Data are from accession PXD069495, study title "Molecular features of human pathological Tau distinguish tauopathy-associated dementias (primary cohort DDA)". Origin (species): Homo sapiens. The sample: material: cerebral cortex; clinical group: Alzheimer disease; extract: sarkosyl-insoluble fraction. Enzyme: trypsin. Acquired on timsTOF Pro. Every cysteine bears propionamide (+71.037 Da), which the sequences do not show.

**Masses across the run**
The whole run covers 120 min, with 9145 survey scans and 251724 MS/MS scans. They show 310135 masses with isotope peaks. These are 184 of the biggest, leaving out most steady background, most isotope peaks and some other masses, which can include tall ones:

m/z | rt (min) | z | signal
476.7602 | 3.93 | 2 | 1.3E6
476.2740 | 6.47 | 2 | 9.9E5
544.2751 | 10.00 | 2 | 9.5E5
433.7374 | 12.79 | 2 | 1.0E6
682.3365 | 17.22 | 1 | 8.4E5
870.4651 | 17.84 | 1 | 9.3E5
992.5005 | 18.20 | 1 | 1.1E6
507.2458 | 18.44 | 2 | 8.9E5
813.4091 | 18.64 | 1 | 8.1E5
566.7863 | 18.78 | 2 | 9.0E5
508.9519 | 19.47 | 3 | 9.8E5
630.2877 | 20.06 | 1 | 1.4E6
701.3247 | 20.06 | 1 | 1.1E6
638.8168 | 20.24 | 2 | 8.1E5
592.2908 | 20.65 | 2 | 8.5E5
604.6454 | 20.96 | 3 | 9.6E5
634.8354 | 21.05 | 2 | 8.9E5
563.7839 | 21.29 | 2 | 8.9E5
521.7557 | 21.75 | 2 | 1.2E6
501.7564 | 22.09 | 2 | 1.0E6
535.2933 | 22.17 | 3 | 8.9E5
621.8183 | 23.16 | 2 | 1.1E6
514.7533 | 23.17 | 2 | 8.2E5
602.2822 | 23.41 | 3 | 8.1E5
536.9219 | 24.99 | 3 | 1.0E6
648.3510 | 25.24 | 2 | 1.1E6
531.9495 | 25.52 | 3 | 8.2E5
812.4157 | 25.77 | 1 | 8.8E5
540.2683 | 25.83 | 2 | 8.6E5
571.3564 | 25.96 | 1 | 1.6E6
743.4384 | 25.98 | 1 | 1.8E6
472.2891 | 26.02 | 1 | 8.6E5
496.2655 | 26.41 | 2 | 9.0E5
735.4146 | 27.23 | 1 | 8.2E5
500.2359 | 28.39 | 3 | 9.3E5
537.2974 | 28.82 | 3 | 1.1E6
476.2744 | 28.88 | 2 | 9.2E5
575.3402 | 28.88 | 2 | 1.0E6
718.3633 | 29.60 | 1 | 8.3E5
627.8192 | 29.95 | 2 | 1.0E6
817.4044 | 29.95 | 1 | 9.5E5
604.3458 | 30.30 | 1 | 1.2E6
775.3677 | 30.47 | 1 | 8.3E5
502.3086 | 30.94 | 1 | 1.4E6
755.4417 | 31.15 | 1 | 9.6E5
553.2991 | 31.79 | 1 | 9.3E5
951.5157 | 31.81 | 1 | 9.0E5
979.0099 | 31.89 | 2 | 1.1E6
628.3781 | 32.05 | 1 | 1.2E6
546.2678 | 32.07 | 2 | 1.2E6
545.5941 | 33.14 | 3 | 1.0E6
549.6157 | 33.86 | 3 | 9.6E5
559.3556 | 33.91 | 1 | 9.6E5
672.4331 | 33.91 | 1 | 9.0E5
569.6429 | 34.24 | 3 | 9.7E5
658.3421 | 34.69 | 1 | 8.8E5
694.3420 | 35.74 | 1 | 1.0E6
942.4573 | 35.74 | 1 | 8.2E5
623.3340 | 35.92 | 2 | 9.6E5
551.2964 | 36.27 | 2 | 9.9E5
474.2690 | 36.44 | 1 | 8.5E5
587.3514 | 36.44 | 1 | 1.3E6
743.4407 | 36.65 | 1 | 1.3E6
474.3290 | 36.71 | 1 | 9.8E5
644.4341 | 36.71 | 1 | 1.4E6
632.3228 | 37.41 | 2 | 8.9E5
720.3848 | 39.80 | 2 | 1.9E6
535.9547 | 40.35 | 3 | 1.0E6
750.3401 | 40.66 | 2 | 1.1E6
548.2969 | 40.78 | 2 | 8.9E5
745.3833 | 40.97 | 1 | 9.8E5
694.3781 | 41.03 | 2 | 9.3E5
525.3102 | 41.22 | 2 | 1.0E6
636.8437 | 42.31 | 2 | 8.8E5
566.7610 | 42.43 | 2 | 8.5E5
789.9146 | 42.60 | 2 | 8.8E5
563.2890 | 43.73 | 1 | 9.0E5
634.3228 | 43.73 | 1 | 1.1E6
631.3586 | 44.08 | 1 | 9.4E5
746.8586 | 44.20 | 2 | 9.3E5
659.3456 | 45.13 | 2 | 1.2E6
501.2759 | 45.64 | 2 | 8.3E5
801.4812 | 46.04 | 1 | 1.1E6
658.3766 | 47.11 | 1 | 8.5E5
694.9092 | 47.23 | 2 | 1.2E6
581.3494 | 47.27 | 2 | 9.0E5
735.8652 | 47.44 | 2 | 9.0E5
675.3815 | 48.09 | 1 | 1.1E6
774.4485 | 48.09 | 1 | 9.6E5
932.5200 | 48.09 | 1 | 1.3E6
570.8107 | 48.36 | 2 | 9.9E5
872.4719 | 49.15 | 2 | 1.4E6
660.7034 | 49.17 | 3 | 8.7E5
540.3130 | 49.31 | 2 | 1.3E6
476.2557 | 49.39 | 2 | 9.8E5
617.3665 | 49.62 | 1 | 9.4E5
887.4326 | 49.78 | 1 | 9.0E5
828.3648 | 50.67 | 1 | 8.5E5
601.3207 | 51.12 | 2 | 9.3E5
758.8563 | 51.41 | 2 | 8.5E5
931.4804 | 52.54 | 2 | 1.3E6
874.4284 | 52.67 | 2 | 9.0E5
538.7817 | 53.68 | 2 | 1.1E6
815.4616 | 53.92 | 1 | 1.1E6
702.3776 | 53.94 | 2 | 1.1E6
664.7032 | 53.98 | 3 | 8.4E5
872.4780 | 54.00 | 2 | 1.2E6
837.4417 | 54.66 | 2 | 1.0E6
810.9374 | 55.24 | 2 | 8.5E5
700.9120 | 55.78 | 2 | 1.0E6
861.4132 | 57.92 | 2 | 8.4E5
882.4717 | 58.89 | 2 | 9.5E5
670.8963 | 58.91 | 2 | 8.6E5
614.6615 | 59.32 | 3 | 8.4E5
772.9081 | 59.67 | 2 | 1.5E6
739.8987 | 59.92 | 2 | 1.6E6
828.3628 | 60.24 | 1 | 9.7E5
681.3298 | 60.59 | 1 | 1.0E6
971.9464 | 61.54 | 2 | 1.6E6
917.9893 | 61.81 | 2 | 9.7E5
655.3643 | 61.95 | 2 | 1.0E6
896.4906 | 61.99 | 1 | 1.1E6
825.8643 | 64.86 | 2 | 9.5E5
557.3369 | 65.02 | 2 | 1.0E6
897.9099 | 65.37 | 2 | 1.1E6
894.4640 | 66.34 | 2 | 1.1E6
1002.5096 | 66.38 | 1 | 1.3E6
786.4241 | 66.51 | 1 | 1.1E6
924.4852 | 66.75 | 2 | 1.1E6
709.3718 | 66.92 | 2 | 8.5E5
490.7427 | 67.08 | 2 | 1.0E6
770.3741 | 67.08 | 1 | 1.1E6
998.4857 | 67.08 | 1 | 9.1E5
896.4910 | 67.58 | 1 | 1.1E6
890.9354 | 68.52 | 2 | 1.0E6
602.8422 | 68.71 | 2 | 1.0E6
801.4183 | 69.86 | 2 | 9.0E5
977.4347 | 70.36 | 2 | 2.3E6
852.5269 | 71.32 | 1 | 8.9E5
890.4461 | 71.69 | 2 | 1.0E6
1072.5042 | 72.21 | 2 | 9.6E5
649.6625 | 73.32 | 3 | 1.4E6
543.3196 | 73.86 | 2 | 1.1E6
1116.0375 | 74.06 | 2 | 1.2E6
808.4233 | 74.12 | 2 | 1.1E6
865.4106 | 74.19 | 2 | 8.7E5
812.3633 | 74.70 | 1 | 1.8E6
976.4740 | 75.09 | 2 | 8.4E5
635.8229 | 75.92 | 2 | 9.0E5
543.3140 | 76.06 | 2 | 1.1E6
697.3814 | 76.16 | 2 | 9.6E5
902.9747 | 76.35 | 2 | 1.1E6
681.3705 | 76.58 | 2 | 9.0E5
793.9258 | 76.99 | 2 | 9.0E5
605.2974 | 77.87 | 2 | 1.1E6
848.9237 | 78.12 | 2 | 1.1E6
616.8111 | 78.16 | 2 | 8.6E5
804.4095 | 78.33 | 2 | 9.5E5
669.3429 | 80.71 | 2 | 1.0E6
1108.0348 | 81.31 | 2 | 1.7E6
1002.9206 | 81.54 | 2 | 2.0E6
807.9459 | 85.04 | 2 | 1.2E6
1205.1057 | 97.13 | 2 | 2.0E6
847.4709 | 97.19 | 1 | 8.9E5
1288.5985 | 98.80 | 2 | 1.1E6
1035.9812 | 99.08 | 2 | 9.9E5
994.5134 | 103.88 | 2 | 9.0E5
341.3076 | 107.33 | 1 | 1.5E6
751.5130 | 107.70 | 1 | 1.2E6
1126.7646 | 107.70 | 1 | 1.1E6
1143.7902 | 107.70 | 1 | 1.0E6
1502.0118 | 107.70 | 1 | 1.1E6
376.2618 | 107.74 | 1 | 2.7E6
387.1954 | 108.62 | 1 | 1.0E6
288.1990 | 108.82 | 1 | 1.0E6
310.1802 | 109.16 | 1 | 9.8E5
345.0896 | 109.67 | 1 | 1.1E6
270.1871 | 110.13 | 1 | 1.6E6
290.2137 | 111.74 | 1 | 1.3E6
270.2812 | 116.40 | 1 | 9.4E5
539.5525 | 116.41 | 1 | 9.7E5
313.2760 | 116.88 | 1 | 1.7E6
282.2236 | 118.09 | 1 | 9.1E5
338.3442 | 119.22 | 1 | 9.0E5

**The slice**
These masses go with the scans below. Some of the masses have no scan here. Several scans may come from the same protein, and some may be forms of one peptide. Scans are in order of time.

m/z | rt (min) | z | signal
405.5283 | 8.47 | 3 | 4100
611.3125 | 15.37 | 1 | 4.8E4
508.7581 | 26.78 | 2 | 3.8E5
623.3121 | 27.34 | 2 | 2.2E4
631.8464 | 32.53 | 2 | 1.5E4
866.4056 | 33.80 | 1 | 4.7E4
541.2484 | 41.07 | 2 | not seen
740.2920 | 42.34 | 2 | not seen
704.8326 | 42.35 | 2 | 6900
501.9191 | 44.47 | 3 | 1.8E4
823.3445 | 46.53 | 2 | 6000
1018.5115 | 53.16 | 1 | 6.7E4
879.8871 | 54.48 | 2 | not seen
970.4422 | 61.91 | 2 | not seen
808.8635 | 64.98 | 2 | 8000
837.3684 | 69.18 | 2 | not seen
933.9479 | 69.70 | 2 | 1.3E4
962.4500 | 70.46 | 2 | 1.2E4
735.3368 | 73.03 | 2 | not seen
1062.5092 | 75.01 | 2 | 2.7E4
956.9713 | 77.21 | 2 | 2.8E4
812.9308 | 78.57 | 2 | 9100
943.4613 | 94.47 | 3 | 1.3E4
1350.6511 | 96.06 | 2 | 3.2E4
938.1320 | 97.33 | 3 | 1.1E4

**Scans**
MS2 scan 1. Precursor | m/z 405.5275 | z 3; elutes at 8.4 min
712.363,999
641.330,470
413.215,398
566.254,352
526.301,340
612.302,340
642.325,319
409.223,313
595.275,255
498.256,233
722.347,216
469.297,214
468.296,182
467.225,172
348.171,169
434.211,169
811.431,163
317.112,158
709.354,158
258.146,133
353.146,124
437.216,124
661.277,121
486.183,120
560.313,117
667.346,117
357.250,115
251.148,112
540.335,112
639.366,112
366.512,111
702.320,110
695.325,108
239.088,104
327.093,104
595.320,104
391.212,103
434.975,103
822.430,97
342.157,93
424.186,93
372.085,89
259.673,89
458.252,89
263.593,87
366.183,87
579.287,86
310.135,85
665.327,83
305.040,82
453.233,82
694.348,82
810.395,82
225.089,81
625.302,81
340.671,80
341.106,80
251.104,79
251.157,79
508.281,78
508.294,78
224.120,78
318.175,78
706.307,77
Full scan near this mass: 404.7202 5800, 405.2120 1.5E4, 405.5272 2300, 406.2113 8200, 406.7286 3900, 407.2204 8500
Peptide matches:
  SSDNVADLHEK	very high, 99%
Peak annotations: 258.146 y2-H2O, 317.112 internal SDN, 348.171 y6-NH3 2+, 413.215 y3, 437.216 internal ADLH, 486.183 b5-NH3, 508.294 y4-H2O, 526.301 y4, 641.330 y5, 694.348 y6-H2O, 712.363 y6, 811.431 y7

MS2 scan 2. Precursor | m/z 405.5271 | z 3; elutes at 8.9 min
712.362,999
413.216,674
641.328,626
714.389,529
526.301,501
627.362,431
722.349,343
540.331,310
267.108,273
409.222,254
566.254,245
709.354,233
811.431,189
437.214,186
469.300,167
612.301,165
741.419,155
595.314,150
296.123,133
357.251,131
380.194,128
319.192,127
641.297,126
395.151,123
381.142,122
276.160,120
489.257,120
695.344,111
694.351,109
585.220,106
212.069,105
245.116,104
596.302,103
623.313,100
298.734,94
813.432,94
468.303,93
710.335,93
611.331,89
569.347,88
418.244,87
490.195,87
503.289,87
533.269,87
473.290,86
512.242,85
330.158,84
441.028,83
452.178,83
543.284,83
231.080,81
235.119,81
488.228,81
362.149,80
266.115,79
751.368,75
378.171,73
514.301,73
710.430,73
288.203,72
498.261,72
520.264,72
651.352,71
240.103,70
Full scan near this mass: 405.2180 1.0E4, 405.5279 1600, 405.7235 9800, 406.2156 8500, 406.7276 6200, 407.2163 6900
Same precursor as scan 1. Recurring here: that scan's y3, y4, y5, y6 and y7.
Peptide matches:
  SSDNVADLHEK	very high, 99%
Peak annotations: 276.160 y2, 380.194 internal LHE, 413.216 y3, 437.214 internal ADLH, 512.242 y9-NH3 2+, 526.301 y4, 623.313 y5-H2O, 641.328 y5, 694.351 y6-H2O, 695.344 y6-NH3, 712.362 y6, 811.431 y7

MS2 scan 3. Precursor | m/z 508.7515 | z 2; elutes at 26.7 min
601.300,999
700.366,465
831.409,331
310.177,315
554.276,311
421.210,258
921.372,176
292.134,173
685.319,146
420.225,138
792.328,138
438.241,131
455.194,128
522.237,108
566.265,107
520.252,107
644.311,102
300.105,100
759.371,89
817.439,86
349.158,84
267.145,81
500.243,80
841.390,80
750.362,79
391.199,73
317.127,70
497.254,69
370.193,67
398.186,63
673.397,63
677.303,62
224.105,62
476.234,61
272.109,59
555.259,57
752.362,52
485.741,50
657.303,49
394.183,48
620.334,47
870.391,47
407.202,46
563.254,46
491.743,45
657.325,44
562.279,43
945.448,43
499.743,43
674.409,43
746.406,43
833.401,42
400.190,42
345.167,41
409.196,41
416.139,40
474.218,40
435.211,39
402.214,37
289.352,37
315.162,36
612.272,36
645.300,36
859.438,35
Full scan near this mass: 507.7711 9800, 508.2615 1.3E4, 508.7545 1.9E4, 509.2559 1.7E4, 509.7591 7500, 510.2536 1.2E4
Peptide matches:
  ANMVYQYK	very high, 99%
Peak annotations: 300.105 b3-NH3, 310.177 y2, 317.127 b3, 391.199 internal VYQ, 394.183 internal MVY, 398.186 b4-H2O, 420.225 y3-H2O, 421.210 y3-NH3, 438.241 y3, 455.194 internal YQY, 499.743 parent-H2O 2+, 500.243 parent-NH3 2+, 522.237 internal MVYQ, 601.300 y4, 700.366 y5, 831.409 y6, 870.391 b7, 945.448 y7

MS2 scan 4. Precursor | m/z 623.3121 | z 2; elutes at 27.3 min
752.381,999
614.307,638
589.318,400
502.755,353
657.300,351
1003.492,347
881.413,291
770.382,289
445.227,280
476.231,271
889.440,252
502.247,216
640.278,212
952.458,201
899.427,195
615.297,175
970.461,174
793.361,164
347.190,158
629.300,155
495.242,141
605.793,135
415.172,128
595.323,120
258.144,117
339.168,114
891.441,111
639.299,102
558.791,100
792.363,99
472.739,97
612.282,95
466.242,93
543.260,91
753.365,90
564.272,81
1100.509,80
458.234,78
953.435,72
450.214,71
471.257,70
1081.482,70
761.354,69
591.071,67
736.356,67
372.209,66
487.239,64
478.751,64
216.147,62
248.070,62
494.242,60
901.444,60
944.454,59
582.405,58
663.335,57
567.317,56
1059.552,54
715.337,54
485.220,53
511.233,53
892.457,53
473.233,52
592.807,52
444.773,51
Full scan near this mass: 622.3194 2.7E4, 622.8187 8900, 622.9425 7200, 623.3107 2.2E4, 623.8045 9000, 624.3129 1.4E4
Peptide matches:
  ELNHYLEAEK	very high, 99%
Peak annotations: 258.144 y2-H2O, 339.168 b3-H2O, 347.190 y3, 415.172 internal NHY, 445.227 y7 2+, 450.214 b7 2+, 466.242 a4, 476.231 y4, 494.242 b4, 502.247 y8 2+, 558.791 y9 2+, 589.318 y5, 614.307 parent-H2O 2+, 629.300 a5, 639.299 b5-H2O, 640.278 b5-NH3, 657.300 b5, 752.381 y6, 753.365 b6-NH3, 770.382 b6, 881.413 b7-H2O, 889.440 y7, 899.427 b7, 952.458 b8-H2O, 953.435 b8-NH3, 970.461 b8, 1003.492 y8, 1081.482 b9-H2O

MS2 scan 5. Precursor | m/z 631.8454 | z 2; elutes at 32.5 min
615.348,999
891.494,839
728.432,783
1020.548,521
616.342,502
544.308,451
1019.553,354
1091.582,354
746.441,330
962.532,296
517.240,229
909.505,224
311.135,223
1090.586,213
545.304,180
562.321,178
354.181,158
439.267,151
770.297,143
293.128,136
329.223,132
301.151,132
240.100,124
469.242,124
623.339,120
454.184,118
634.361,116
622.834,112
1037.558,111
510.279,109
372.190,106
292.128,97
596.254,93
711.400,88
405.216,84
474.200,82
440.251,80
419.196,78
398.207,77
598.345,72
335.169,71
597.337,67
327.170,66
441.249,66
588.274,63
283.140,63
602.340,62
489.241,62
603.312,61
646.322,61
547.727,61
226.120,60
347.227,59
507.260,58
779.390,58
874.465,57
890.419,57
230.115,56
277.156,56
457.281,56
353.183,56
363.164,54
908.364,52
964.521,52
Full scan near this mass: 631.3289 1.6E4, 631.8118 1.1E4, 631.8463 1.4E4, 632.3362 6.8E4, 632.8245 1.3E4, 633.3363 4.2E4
Peptide matches: not identified

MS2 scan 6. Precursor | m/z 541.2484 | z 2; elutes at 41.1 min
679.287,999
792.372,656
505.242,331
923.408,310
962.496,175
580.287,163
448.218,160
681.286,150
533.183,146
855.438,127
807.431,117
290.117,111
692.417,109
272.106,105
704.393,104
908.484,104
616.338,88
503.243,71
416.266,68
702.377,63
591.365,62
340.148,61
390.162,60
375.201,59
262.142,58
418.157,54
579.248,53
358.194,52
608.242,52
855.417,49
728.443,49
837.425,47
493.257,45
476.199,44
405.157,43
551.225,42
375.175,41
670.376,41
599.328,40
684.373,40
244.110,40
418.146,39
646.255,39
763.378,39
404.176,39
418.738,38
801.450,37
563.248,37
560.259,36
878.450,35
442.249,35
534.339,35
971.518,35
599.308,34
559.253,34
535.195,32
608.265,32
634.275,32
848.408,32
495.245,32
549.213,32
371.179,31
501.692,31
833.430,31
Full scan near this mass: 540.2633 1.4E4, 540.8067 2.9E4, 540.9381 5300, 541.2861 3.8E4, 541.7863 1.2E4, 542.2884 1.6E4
Peptide matches:
  GTMICGWDK	very high, 99%
Peak annotations: 244.110 internal GW, 262.142 y2, 272.106 b3-H2O, 290.117 b3, 340.148 y5 2+, 418.157 internal CGW, 448.218 y3, 476.199 internal MICG, 505.242 y4, 533.183 internal CGWD, 634.275 b6, 679.287 y5, 792.372 y6, 923.408 y7

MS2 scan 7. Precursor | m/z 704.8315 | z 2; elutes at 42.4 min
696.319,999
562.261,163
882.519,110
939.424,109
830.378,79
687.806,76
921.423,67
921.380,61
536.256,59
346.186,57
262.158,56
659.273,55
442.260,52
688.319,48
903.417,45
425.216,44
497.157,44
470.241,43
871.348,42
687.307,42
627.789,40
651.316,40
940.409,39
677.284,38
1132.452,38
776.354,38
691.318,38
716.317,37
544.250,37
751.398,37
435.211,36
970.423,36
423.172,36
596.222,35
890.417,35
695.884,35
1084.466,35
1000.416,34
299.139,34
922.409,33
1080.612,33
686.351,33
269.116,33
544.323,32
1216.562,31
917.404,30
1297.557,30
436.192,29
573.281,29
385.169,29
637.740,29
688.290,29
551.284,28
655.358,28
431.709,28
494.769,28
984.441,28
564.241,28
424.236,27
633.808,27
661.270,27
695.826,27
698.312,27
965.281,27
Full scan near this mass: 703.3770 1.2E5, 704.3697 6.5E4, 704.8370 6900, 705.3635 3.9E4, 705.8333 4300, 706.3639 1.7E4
Peptide matches: unassigned

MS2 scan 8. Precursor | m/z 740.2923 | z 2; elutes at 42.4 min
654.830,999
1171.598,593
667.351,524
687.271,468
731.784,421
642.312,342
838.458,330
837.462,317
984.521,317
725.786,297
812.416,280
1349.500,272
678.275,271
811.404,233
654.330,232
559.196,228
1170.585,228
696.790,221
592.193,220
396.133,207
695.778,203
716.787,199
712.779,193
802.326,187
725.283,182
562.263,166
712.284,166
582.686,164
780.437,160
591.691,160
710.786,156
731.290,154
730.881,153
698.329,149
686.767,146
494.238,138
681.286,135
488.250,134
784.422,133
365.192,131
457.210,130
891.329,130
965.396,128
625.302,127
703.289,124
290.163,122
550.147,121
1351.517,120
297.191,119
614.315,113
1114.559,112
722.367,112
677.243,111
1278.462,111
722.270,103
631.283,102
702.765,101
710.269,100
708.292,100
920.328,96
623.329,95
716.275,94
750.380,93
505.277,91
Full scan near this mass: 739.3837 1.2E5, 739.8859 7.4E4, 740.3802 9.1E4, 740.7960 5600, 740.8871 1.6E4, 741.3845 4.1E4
Peptide matches:
  GPGLYYVDSEGNR with an iron(III) ion in place of three protons (+52.911 Da) (unlocalised)	low, 40%
  something else	low, 60%
Peak annotations: 457.210 y4-H2O, 488.250 b5, 562.263 y5, 702.765 y12-H2O 2+, 731.290 parent-H2O 2+, 731.784 parent-NH3 2+, 750.380 b7

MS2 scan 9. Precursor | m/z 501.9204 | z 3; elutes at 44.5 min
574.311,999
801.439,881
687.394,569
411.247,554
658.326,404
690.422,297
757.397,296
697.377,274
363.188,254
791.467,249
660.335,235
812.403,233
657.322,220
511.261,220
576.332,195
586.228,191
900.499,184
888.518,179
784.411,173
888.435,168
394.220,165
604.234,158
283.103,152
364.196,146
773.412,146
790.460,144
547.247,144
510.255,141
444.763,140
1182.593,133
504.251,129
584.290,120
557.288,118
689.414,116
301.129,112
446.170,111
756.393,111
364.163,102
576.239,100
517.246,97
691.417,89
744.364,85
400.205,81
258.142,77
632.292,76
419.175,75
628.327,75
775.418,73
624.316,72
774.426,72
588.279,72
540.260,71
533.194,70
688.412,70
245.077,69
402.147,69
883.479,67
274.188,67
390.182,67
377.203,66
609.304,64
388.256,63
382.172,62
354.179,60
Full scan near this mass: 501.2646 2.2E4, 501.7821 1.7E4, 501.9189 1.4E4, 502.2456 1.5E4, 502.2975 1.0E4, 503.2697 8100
Peptide matches:
  DAYS[Dehydrated]GGAVNLYHVR	low, 45%
  D[Dehydrated]AYSGGAVNLYHVR	low, 40%
  something else	very low, 15%
The site of the modification is ambiguous.
Peak annotations for the leading candidate: 274.188 y2, 394.220 y3-NH3, 411.247 y3, 533.194 b6, 557.288 y4-NH3, 574.311 y4, 576.239 a7, 586.228 b7-H2O, 604.234 b7, 687.394 y5, 784.411 y6-NH3, 801.439 y6, 883.479 y7-NH3, 900.499 y7

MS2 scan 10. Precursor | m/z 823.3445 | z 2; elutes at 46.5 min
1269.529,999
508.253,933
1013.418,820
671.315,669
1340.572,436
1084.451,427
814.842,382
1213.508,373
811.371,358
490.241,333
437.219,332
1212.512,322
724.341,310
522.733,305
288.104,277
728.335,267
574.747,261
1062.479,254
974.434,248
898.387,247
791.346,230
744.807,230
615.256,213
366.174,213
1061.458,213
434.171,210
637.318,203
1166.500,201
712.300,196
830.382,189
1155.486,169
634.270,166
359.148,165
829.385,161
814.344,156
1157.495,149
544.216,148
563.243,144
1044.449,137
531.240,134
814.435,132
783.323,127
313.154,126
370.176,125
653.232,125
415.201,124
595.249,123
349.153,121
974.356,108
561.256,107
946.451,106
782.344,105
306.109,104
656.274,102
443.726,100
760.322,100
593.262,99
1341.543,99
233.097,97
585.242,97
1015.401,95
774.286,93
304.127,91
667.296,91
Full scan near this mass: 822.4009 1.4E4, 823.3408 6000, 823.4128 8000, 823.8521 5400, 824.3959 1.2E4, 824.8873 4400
Peptide matches:
  GTM[Oxidation]AGGAADCSFWER	very high, 99%
Peak annotations: 288.104 b3-H2O, 306.109 b3, 434.171 b5, 490.241 y3, 544.216 b7-H2O, 615.256 b8-H2O, 637.318 y4, 724.341 y5, 791.346 parent-CH4SO 2+, 814.344 parent-H2O 2+, 898.387 y6, 1013.418 y7, 1084.451 y8, 1155.486 y9, 1212.512 y10, 1213.508 y10 iso1, 1269.529 y11, 1340.572 y12

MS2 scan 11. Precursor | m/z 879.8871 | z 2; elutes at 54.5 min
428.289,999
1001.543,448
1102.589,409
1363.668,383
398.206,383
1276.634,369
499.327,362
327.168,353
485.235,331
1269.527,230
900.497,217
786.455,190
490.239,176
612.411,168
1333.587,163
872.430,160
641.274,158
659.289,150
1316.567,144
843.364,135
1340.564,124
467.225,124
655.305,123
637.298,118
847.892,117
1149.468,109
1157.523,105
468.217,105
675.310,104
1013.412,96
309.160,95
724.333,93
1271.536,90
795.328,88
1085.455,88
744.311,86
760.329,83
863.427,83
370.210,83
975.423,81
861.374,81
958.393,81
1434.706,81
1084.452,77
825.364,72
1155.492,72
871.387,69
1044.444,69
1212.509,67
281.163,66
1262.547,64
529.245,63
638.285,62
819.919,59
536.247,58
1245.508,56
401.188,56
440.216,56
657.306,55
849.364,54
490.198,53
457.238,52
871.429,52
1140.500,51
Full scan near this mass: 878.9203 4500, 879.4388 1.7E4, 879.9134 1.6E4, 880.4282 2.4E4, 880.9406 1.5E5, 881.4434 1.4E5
Against scan 10, the neutral mass is about 113.09 Da heavier. Recurring here: scan 10's y5, y7, y8, y9, y10 and y12.
Peptide matches:
  LGTM[Oxidation]AGGAADCSFWER	very high, 99%
Peak annotations: 401.188 b4-H2O, 490.239 b5, 529.245 b6-H2O, 637.298 y4, 657.306 b8-H2O, 675.310 b8, 724.333 y5, 744.311 y13 2+, 843.364 b10-H2O, 861.374 b10, 1013.412 y7, 1084.452 y8, 1085.455 y8 iso1, 1155.492 y9, 1212.509 y10, 1269.527 b13, 1340.564 y12

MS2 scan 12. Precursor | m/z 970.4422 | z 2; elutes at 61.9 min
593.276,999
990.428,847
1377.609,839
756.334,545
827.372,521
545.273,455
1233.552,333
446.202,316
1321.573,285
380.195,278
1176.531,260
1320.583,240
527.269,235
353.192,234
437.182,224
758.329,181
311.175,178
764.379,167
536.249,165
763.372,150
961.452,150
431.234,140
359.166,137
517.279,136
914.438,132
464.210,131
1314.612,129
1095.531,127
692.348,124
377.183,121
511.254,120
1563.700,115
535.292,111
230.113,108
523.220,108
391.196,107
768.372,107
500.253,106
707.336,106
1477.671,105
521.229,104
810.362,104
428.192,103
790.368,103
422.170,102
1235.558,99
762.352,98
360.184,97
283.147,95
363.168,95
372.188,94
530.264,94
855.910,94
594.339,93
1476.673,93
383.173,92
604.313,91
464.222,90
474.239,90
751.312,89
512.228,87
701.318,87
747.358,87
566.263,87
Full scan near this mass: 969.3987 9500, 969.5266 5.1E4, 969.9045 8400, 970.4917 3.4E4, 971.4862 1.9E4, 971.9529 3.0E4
Peptide matches:
  GATFSVGSGSVYAYGVM[Oxidation]DR	very high, 99%
Peak annotations: 230.113 b3, 359.166 b4-H2O, 377.183 b4, 391.196 internal FSVG, 437.182 y3, 446.202 b5-H2O, 464.210 b5, 536.249 y4, 545.273 b6-H2O, 593.276 y5, 707.336 b8, 756.334 y6, 763.372 y7-CH4SO, 827.372 y7, 961.452 parent-H2O 2+, 990.428 y8, 1176.531 y10, 1233.552 y11, 1320.583 y12, 1377.609 y13, 1476.673 y14, 1477.671 y14 iso1, 1563.700 y15

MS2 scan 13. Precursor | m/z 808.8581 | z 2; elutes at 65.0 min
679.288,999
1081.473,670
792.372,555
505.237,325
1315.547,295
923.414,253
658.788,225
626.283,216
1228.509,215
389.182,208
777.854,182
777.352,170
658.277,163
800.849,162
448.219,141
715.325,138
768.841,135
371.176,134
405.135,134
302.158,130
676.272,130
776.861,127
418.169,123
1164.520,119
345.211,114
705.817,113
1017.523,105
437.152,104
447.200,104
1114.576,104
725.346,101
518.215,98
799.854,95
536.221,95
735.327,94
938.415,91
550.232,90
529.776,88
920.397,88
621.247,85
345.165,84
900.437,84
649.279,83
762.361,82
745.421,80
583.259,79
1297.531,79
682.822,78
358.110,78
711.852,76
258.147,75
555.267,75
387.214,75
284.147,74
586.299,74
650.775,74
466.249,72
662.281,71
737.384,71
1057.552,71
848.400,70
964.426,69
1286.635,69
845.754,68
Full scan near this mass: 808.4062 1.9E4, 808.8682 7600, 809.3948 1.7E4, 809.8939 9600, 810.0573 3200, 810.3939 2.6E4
Against scan 6, the neutral mass is about 535.22 Da heavier. Recurring here: scan 6's y3, y4, y5, y6 and y7.
Peptide matches:
  MGLSM[Oxidation]GTMICGWDK	very high, 99%
Peak annotations: 258.147 internal GLS, 284.147 b3-H2O, 302.158 b3, 371.176 b4-H2O, 389.182 b4, 437.152 internal M[Oxidation]GTM, 448.219 y3, 505.237 y4, 518.215 b5-H2O, 536.221 b5, 649.279 y11-H2O 2+, 658.277 y11 2+, 676.272 b7-H2O, 679.288 y5, 705.817 y12-H2O 2+, 792.372 y6, 799.854 parent-H2O 2+, 920.397 b9-H2O, 923.414 y7, 938.415 b9, 1081.473 y9, 1164.520 y10-CH4SO, 1228.509 y10, 1297.531 y11-H2O, 1315.547 y11

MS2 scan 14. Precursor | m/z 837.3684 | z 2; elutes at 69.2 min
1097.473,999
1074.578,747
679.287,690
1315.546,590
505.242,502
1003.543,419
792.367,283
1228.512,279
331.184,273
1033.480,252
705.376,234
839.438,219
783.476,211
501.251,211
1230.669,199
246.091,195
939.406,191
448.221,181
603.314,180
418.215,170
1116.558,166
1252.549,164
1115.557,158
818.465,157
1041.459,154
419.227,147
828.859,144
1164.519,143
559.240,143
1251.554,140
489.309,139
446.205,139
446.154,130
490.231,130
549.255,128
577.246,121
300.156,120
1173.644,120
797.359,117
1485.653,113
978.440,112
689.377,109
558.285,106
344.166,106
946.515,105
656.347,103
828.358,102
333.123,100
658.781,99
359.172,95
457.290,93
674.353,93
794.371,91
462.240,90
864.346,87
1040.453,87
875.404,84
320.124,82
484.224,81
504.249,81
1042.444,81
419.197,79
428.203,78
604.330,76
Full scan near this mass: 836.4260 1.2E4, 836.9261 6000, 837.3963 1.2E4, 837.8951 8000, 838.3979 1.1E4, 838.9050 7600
Against scan 13, this peptide measures about 57.02 Da heavier. Recurring here: scan 13's y3, y4, y5, y6, y10 and y11. Shifted by that mass: scan 13's b3 to 359.172 (b4 here), b4 to 446.205 (b5 here).
Peptide matches:
  GMGLSMGTM[Oxidation]ICGWDK	very high, 99%
Peak annotations: 246.091 b3, 359.172 b4, 418.215 a5, 419.197 internal GTM[Oxidation]I, 446.205 b5, 448.221 y3, 505.242 y4, 549.255 a6, 559.240 b6-H2O, 577.246 b6, 679.287 y5, 792.367 y6, 828.358 parent-H2O 2+, 828.859 parent-H2O 2+ iso1, 864.346 b9-H2O, 875.404 y7-CH4SO, 939.406 y7, 1033.480 y9-CH4SO, 1040.453 y8, 1097.473 y9, 1164.519 y10-CH4SO, 1228.512 y10, 1251.554 y11-CH4SO, 1252.549 y11-CH4SO iso1, 1315.546 y11, 1485.653 y13

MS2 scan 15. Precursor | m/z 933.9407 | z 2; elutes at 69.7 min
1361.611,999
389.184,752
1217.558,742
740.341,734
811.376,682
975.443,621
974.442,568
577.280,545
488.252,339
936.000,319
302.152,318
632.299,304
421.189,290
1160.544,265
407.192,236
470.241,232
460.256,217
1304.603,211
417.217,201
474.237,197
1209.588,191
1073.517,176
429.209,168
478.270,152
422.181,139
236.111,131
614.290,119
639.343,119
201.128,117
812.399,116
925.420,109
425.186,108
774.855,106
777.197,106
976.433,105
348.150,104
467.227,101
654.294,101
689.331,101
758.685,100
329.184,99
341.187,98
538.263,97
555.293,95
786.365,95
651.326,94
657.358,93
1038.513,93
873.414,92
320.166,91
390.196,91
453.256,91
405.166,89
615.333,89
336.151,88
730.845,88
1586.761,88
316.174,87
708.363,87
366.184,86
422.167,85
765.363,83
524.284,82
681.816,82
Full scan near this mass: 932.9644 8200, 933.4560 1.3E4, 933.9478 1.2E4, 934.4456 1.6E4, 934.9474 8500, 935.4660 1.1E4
Peptide matches:
  ATFSVGSGSVYAYGVMDR	very high, 99%
Peak annotations: 302.152 b3-H2O, 320.166 b3, 389.184 b4-H2O, 407.192 b4, 421.189 y3, 488.252 b5-H2O, 577.280 y5, 632.299 b7-H2O, 689.331 b8-H2O, 730.845 y14 2+, 740.341 y6, 765.363 y15-H2O 2+, 811.376 y7, 925.420 parent-NH3 2+, 974.442 y8, 975.443 y8 iso1, 1073.517 y9, 1160.544 y10, 1217.558 y11, 1304.603 y12, 1361.611 y13

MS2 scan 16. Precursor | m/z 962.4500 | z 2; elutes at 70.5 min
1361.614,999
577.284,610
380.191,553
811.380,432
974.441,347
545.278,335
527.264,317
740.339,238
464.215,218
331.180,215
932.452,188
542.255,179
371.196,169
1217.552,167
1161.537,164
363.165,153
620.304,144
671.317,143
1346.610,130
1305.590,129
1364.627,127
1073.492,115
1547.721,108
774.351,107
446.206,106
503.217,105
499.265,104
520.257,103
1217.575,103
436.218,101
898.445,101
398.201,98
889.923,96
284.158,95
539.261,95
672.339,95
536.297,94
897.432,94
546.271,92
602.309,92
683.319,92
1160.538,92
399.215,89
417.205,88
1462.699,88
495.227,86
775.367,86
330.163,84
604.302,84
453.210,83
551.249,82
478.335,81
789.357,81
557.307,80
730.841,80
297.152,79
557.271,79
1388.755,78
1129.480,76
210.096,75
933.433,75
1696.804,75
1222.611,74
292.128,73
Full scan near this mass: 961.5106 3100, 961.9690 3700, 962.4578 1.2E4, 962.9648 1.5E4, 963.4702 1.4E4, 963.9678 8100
Against scan 12, this peptide measures about 15.98 Da lighter. Recurring here: scan 12's b5. Moved by the same mass: scan 12's y4 to 520.257, y5 to 577.284, y6 to 740.339, y7 to 811.380, y8 to 974.441.
Peptide matches:
  GATFSVGSGSVYAYGVMDR	very high, 99%
Peak annotations: 292.128 internal AYG, 436.218 a5, 446.206 b5-H2O, 464.215 b5, 520.257 y4, 545.278 b6-H2O, 577.284 y5, 620.304 b7, 730.841 y14 2+, 740.339 y6, 774.351 y15 2+, 811.380 y7, 889.923 y17-NH3 2+, 932.452 b11-H2O, 974.441 y8, 1073.492 y9, 1160.538 y10, 1217.552 y11, 1361.614 y13, 1547.721 y15

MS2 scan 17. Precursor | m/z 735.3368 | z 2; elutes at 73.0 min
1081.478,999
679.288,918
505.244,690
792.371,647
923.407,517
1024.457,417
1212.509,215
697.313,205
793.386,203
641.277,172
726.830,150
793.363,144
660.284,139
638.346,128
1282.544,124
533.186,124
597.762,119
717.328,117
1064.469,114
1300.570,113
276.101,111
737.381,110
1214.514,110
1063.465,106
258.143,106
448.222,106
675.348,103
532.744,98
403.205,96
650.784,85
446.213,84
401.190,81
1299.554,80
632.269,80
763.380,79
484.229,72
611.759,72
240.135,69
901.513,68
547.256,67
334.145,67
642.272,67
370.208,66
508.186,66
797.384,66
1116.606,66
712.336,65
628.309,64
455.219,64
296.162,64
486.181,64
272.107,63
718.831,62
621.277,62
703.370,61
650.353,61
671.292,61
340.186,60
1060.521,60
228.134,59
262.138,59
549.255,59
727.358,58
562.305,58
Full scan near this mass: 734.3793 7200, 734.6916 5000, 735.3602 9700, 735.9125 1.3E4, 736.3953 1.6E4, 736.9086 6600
Relative to scan 6, this peptide measures about 388.18 Da heavier. Shared peaks include that scan's y2, y3, y4, y5, y6 and y7.
Peptide matches:
  GLSMGTMICGWDK	very high, 99%
Peak annotations: 240.135 b3-H2O, 258.143 b3, 262.138 y2, 276.101 internal SMG, 446.213 b5, 448.222 y3, 505.244 y4, 547.256 b6, 597.762 y10-H2O 2+, 641.277 y11-H2O 2+, 660.284 b7-H2O, 679.288 y5, 726.830 parent-NH3 2+, 792.371 y6, 923.407 y7, 1024.457 y8, 1063.465 y9-H2O, 1064.469 y9-NH3, 1081.478 y9, 1212.509 y10, 1282.544 y11-NH3, 1299.554 y11

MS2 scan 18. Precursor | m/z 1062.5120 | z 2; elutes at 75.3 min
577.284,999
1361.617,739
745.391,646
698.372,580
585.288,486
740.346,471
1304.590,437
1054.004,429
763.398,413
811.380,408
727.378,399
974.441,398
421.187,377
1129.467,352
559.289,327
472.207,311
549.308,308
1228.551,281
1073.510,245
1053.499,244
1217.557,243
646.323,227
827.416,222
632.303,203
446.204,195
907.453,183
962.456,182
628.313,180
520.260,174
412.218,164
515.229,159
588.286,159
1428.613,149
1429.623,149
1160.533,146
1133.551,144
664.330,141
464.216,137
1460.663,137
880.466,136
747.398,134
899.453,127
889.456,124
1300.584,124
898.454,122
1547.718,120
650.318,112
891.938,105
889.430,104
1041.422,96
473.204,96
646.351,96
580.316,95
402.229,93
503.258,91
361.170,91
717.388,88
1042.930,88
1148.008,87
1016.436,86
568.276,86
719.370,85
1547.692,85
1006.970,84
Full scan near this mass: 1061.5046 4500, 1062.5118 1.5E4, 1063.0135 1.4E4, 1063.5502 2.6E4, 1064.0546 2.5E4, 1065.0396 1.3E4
Relative to scan 16, the neutral mass is about 200.12 Da heavier. Recurring here: that scan's y5, y6, y7, y8, y9, y10, y11 and y13. Moved by the same mass: that scan's b5 to 664.330 (b7 here).
Peptide matches:
  ISGATFSVGSGSVYAYGVMDR	very high, 99%
Peak annotations: 412.218 b5-H2O, 421.187 y3, 520.260 y4, 559.289 b6-H2O, 577.284 y5, 646.323 b7-H2O, 664.330 b7, 740.346 y6, 745.391 b8-H2O, 763.398 b8, 811.380 y7, 889.430 b10-H2O, 907.453 b10, 962.456 y19 2+, 974.441 y8, 1053.499 parent-H2O 2+, 1054.004 parent-NH3 2+, 1073.510 y9, 1160.533 y10, 1217.557 y11, 1304.590 y12, 1361.617 y13, 1460.663 y14, 1547.718 b16

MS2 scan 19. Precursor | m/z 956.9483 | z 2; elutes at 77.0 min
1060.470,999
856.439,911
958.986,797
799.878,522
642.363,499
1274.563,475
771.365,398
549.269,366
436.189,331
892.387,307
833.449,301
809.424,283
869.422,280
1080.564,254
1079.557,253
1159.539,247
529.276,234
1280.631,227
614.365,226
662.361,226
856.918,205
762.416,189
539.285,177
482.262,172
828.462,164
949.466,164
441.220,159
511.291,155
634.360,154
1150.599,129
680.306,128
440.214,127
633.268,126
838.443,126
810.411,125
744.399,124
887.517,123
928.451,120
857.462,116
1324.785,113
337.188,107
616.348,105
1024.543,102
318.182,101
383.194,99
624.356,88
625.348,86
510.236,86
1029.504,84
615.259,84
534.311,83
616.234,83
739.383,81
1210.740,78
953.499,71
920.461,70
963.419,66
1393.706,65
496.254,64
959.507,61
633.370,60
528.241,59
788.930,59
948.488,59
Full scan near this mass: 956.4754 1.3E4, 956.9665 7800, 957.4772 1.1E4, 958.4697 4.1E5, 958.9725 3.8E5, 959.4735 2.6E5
Peptide matches:
  NSGSCLGGDEIFLLCDK	high, 90%
Peak annotations: 436.189 y3, 549.269 y4, 615.259 b6-H2O, 616.234 b6-NH3, 633.268 b6, 662.361 y5, 809.424 y6, 1280.631 y11, 1393.706 y12

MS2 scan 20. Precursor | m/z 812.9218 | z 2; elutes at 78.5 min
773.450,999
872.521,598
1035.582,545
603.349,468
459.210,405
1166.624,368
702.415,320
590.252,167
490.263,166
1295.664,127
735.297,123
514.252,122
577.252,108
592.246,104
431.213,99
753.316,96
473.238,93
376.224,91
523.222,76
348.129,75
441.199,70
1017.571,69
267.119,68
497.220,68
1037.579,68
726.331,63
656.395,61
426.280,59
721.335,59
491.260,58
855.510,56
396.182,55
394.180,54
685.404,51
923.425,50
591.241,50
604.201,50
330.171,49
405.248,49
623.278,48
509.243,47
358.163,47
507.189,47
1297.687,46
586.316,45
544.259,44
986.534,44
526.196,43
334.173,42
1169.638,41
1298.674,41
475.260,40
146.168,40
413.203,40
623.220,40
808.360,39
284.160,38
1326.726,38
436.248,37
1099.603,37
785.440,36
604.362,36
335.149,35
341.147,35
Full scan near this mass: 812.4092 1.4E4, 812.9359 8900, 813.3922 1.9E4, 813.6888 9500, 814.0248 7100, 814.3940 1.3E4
Peptide matches:
  TDLEMYVAVLNTQK	very high, 99%
Peak annotations: 330.171 b3, 358.163 internal DLE, 376.224 y3, 394.180 internal MYV, 431.213 a4, 441.199 b4-H2O, 459.210 b4, 473.238 y4-NH3, 490.263 y4, 523.222 internal EMYV, 586.316 y5-NH3, 590.252 b5, 603.349 y5, 702.415 y6, 735.297 b6-H2O, 753.316 b6, 773.450 y7, 855.510 y8-NH3, 872.521 y8, 923.425 b8, 1017.571 y9-H2O, 1035.582 y9, 1166.624 y10, 1295.664 y11

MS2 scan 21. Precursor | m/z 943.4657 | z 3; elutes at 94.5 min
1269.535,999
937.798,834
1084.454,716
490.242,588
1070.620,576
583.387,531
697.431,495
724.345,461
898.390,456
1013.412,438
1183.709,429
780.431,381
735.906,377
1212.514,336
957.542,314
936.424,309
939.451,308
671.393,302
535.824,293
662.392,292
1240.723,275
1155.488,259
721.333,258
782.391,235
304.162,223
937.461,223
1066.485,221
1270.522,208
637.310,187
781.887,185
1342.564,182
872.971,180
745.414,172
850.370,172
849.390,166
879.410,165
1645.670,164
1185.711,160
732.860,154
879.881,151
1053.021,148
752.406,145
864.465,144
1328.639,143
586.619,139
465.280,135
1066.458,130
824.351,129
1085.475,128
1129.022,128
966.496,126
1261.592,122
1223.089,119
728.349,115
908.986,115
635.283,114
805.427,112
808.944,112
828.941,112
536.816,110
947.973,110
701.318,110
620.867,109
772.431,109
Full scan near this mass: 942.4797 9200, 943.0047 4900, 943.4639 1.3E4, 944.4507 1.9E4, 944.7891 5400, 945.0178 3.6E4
Compared with scan 11, the neutral mass is about 1069.62 Da heavier. Shared peaks include that scan's y4, y5, y7, y8, y9 and y10.
Peptide matches:
  KVIEINPYLLGTM[Oxidation]AGGAADCSFWER	very high, 99%
Peak annotations: 304.162 y2, 490.242 y3, 535.824 b9 2+, 583.387 b5, 620.867 b11 2+, 637.310 y4, 662.392 b12-H2O 2+, 671.393 b12 2+, 697.431 b6, 724.345 y5, 735.906 b13-H2O 2+, 780.431 b14 2+, 808.944 b15 2+, 828.941 b16-NH3 2+, 864.465 b17-NH3 2+, 872.971 b17 2+, 879.881 y16 2+, 898.390 y6, 936.424 y17 2+, 937.461 parent-H2O 3+, 937.798 parent-NH3 3+, 957.542 b8, 1013.412 y7, 1053.021 b20 2+, 1066.458 y8-H2O, 1066.485 y19 2+, 1070.620 b9, 1084.454 y8, 1155.488 y9, 1183.709 b10, 1212.514 y10, 1240.723 b11, 1269.535 y11, 1645.670 y15

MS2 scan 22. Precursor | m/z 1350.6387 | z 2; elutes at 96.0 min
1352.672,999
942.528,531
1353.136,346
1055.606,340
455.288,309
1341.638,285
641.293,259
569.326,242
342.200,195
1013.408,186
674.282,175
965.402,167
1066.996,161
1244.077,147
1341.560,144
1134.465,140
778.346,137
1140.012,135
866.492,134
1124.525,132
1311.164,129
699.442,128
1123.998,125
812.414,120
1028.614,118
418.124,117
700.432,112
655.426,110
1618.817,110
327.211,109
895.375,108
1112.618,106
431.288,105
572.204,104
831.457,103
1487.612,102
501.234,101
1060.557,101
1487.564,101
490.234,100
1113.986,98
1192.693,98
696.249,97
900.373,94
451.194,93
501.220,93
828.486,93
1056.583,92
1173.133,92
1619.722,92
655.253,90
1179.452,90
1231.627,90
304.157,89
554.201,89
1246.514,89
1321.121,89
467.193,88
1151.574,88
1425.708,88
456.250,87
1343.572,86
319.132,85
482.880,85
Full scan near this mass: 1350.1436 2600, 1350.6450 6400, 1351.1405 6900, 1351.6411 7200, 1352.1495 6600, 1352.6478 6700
Against scan 21, this peptide measures about 128.11 Da lighter. The peaks in common include scan 21's y2, y3 and y7. Moved by the same mass: scan 21's b6 to 569.326 (b5 here), b9 to 942.528 (b8 here), b10 to 1055.606 (b9 here), b11 to 1112.618 (b10 here).
Peptide matches:
  VIEINPYLLGTM[Oxidation]AGGAADCSFWER	high, 90%
Peak annotations: 304.157 y2, 342.200 b3, 455.288 b4, 490.234 y3, 569.326 b5, 812.414 b7-NH3, 942.528 b8, 1013.408 y7, 1055.606 b9, 1112.618 b10, 1341.638 parent-H2O 2+, 1487.612 y13

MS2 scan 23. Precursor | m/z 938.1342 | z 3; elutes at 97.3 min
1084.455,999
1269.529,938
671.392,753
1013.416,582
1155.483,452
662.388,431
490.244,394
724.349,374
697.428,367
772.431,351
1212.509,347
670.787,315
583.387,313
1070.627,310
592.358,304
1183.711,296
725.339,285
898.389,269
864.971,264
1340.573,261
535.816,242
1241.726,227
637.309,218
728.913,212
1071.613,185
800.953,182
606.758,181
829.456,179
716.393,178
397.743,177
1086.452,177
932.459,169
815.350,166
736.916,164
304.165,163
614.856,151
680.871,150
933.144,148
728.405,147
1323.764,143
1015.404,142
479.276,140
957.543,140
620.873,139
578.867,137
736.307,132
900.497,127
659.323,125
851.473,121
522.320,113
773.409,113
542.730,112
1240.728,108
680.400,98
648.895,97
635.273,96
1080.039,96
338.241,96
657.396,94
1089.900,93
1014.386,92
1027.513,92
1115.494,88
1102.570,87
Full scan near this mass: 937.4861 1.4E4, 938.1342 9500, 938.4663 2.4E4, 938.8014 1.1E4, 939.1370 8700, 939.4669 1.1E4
Against scan 21, the neutral mass is about 15.99 Da lighter. Recurring here: that scan's y4, y5, y6, y7, y8, y9, y10 and y11. Shifted by that mass, divided by the ion's charge: scan 21's b14 2+ to 772.431, b15 2+ to 800.953, b17 2+ to 864.971.
Peptide matches:
  KVIEINPYLLGTMAGGAADCSFWER	very high, 99%
Peak annotations: 304.165 y2, 397.743 b7 2+, 479.276 b8 2+, 490.244 y3, 535.816 b9 2+, 542.730 y8 2+, 583.387 b5, 592.358 b10 2+, 606.758 y10 2+, 620.873 b11 2+, 635.273 y11 2+, 637.309 y4, 662.388 b12-H2O 2+, 670.787 y12 2+, 671.392 b12 2+, 680.400 b6-NH3, 697.428 b6, 724.349 y5, 728.405 b13-NH3 2+, 728.913 b13-NH3 2+ iso1, 736.307 y13 2+, 736.916 b13 2+, 772.431 b14 2+, 800.953 b15 2+, 815.350 y15 2+, 829.456 b16 2+, 864.971 b17 2+, 898.389 y6, 900.497 b18 2+, 932.459 parent-NH3 3+, 957.543 b8, 1013.416 y7, 1070.627 b9, 1080.039 b21-NH3 2+, 1084.455 y8, 1115.494 y20 2+, 1155.483 y9, 1183.711 b10, 1212.509 y10, 1240.728 b11, 1269.529 y11, 1323.764 b12-H2O, 1340.573 y12

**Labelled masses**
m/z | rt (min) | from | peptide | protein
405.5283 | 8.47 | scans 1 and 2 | SSDNVADLHEK | PSMB5
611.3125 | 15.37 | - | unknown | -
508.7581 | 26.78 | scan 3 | ANMVYQYK | PSMB5
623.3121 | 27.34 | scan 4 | ELNHYLEAEK | RABEP1
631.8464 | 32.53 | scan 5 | unknown | -
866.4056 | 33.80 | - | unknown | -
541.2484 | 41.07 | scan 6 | GTMICGWDK | PSMB5
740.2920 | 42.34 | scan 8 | GPGLYYVDSEGNR, carrying an iron(III) ion in place of three protons (+52.911 Da) at an undetermined site (only a guess) | PSMB5, if the peptide is right
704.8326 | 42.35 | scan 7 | unknown | -
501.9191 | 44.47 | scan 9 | DAYS[Dehydrated]GGAVNLYHVR (site uncertain) | PSMB5
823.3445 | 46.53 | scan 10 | GTM[Oxidation]AGGAADCSFWER | PSMB5
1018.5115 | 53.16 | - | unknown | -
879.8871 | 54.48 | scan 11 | LGTM[Oxidation]AGGAADCSFWER | PSMB5
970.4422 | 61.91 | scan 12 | GATFSVGSGSVYAYGVM[Oxidation]DR | PSMB5
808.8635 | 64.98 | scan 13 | MGLSM[Oxidation]GTMICGWDK | PSMB5
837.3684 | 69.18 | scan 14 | GMGLSMGTM[Oxidation]ICGWDK | PSMB5
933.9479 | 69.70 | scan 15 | ATFSVGSGSVYAYGVMDR | PSMB5
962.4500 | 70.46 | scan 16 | GATFSVGSGSVYAYGVMDR | PSMB5
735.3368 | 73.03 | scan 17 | GLSMGTMICGWDK | PSMB5
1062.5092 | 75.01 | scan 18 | ISGATFSVGSGSVYAYGVMDR | PSMB5
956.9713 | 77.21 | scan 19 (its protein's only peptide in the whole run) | NSGSCLGGDEIFLLCDK | RELA (rests on one peptide)
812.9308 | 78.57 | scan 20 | TDLEMYVAVLNTQK | RABEP1
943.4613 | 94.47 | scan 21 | KVIEINPYLLGTM[Oxidation]AGGAADCSFWER | PSMB5
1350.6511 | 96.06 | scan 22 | VIEINPYLLGTM[Oxidation]AGGAADCSFWER | PSMB5
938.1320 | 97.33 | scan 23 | KVIEINPYLLGTMAGGAADCSFWER | PSMB5

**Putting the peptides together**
- Scans 1, 2, 3, 6, 9, 10, 11, 12, 13, 14, 15, 16, 17, 18, 21, 22 and 23: 14 peptides of Proteasome subunit beta type-5 (PSMB5, P28074). These scans cover residues 92-116, 143-165, 180-200, 226-239 and 247-257 of its 263 residues. Scan 8 may belong here too.
- Scans 4 and 20: 2 peptides of Rab GTPase-binding effector protein 1 (RABEP1, Q15276). These scans cover residues 219-228 and 232-245 of its 862 residues.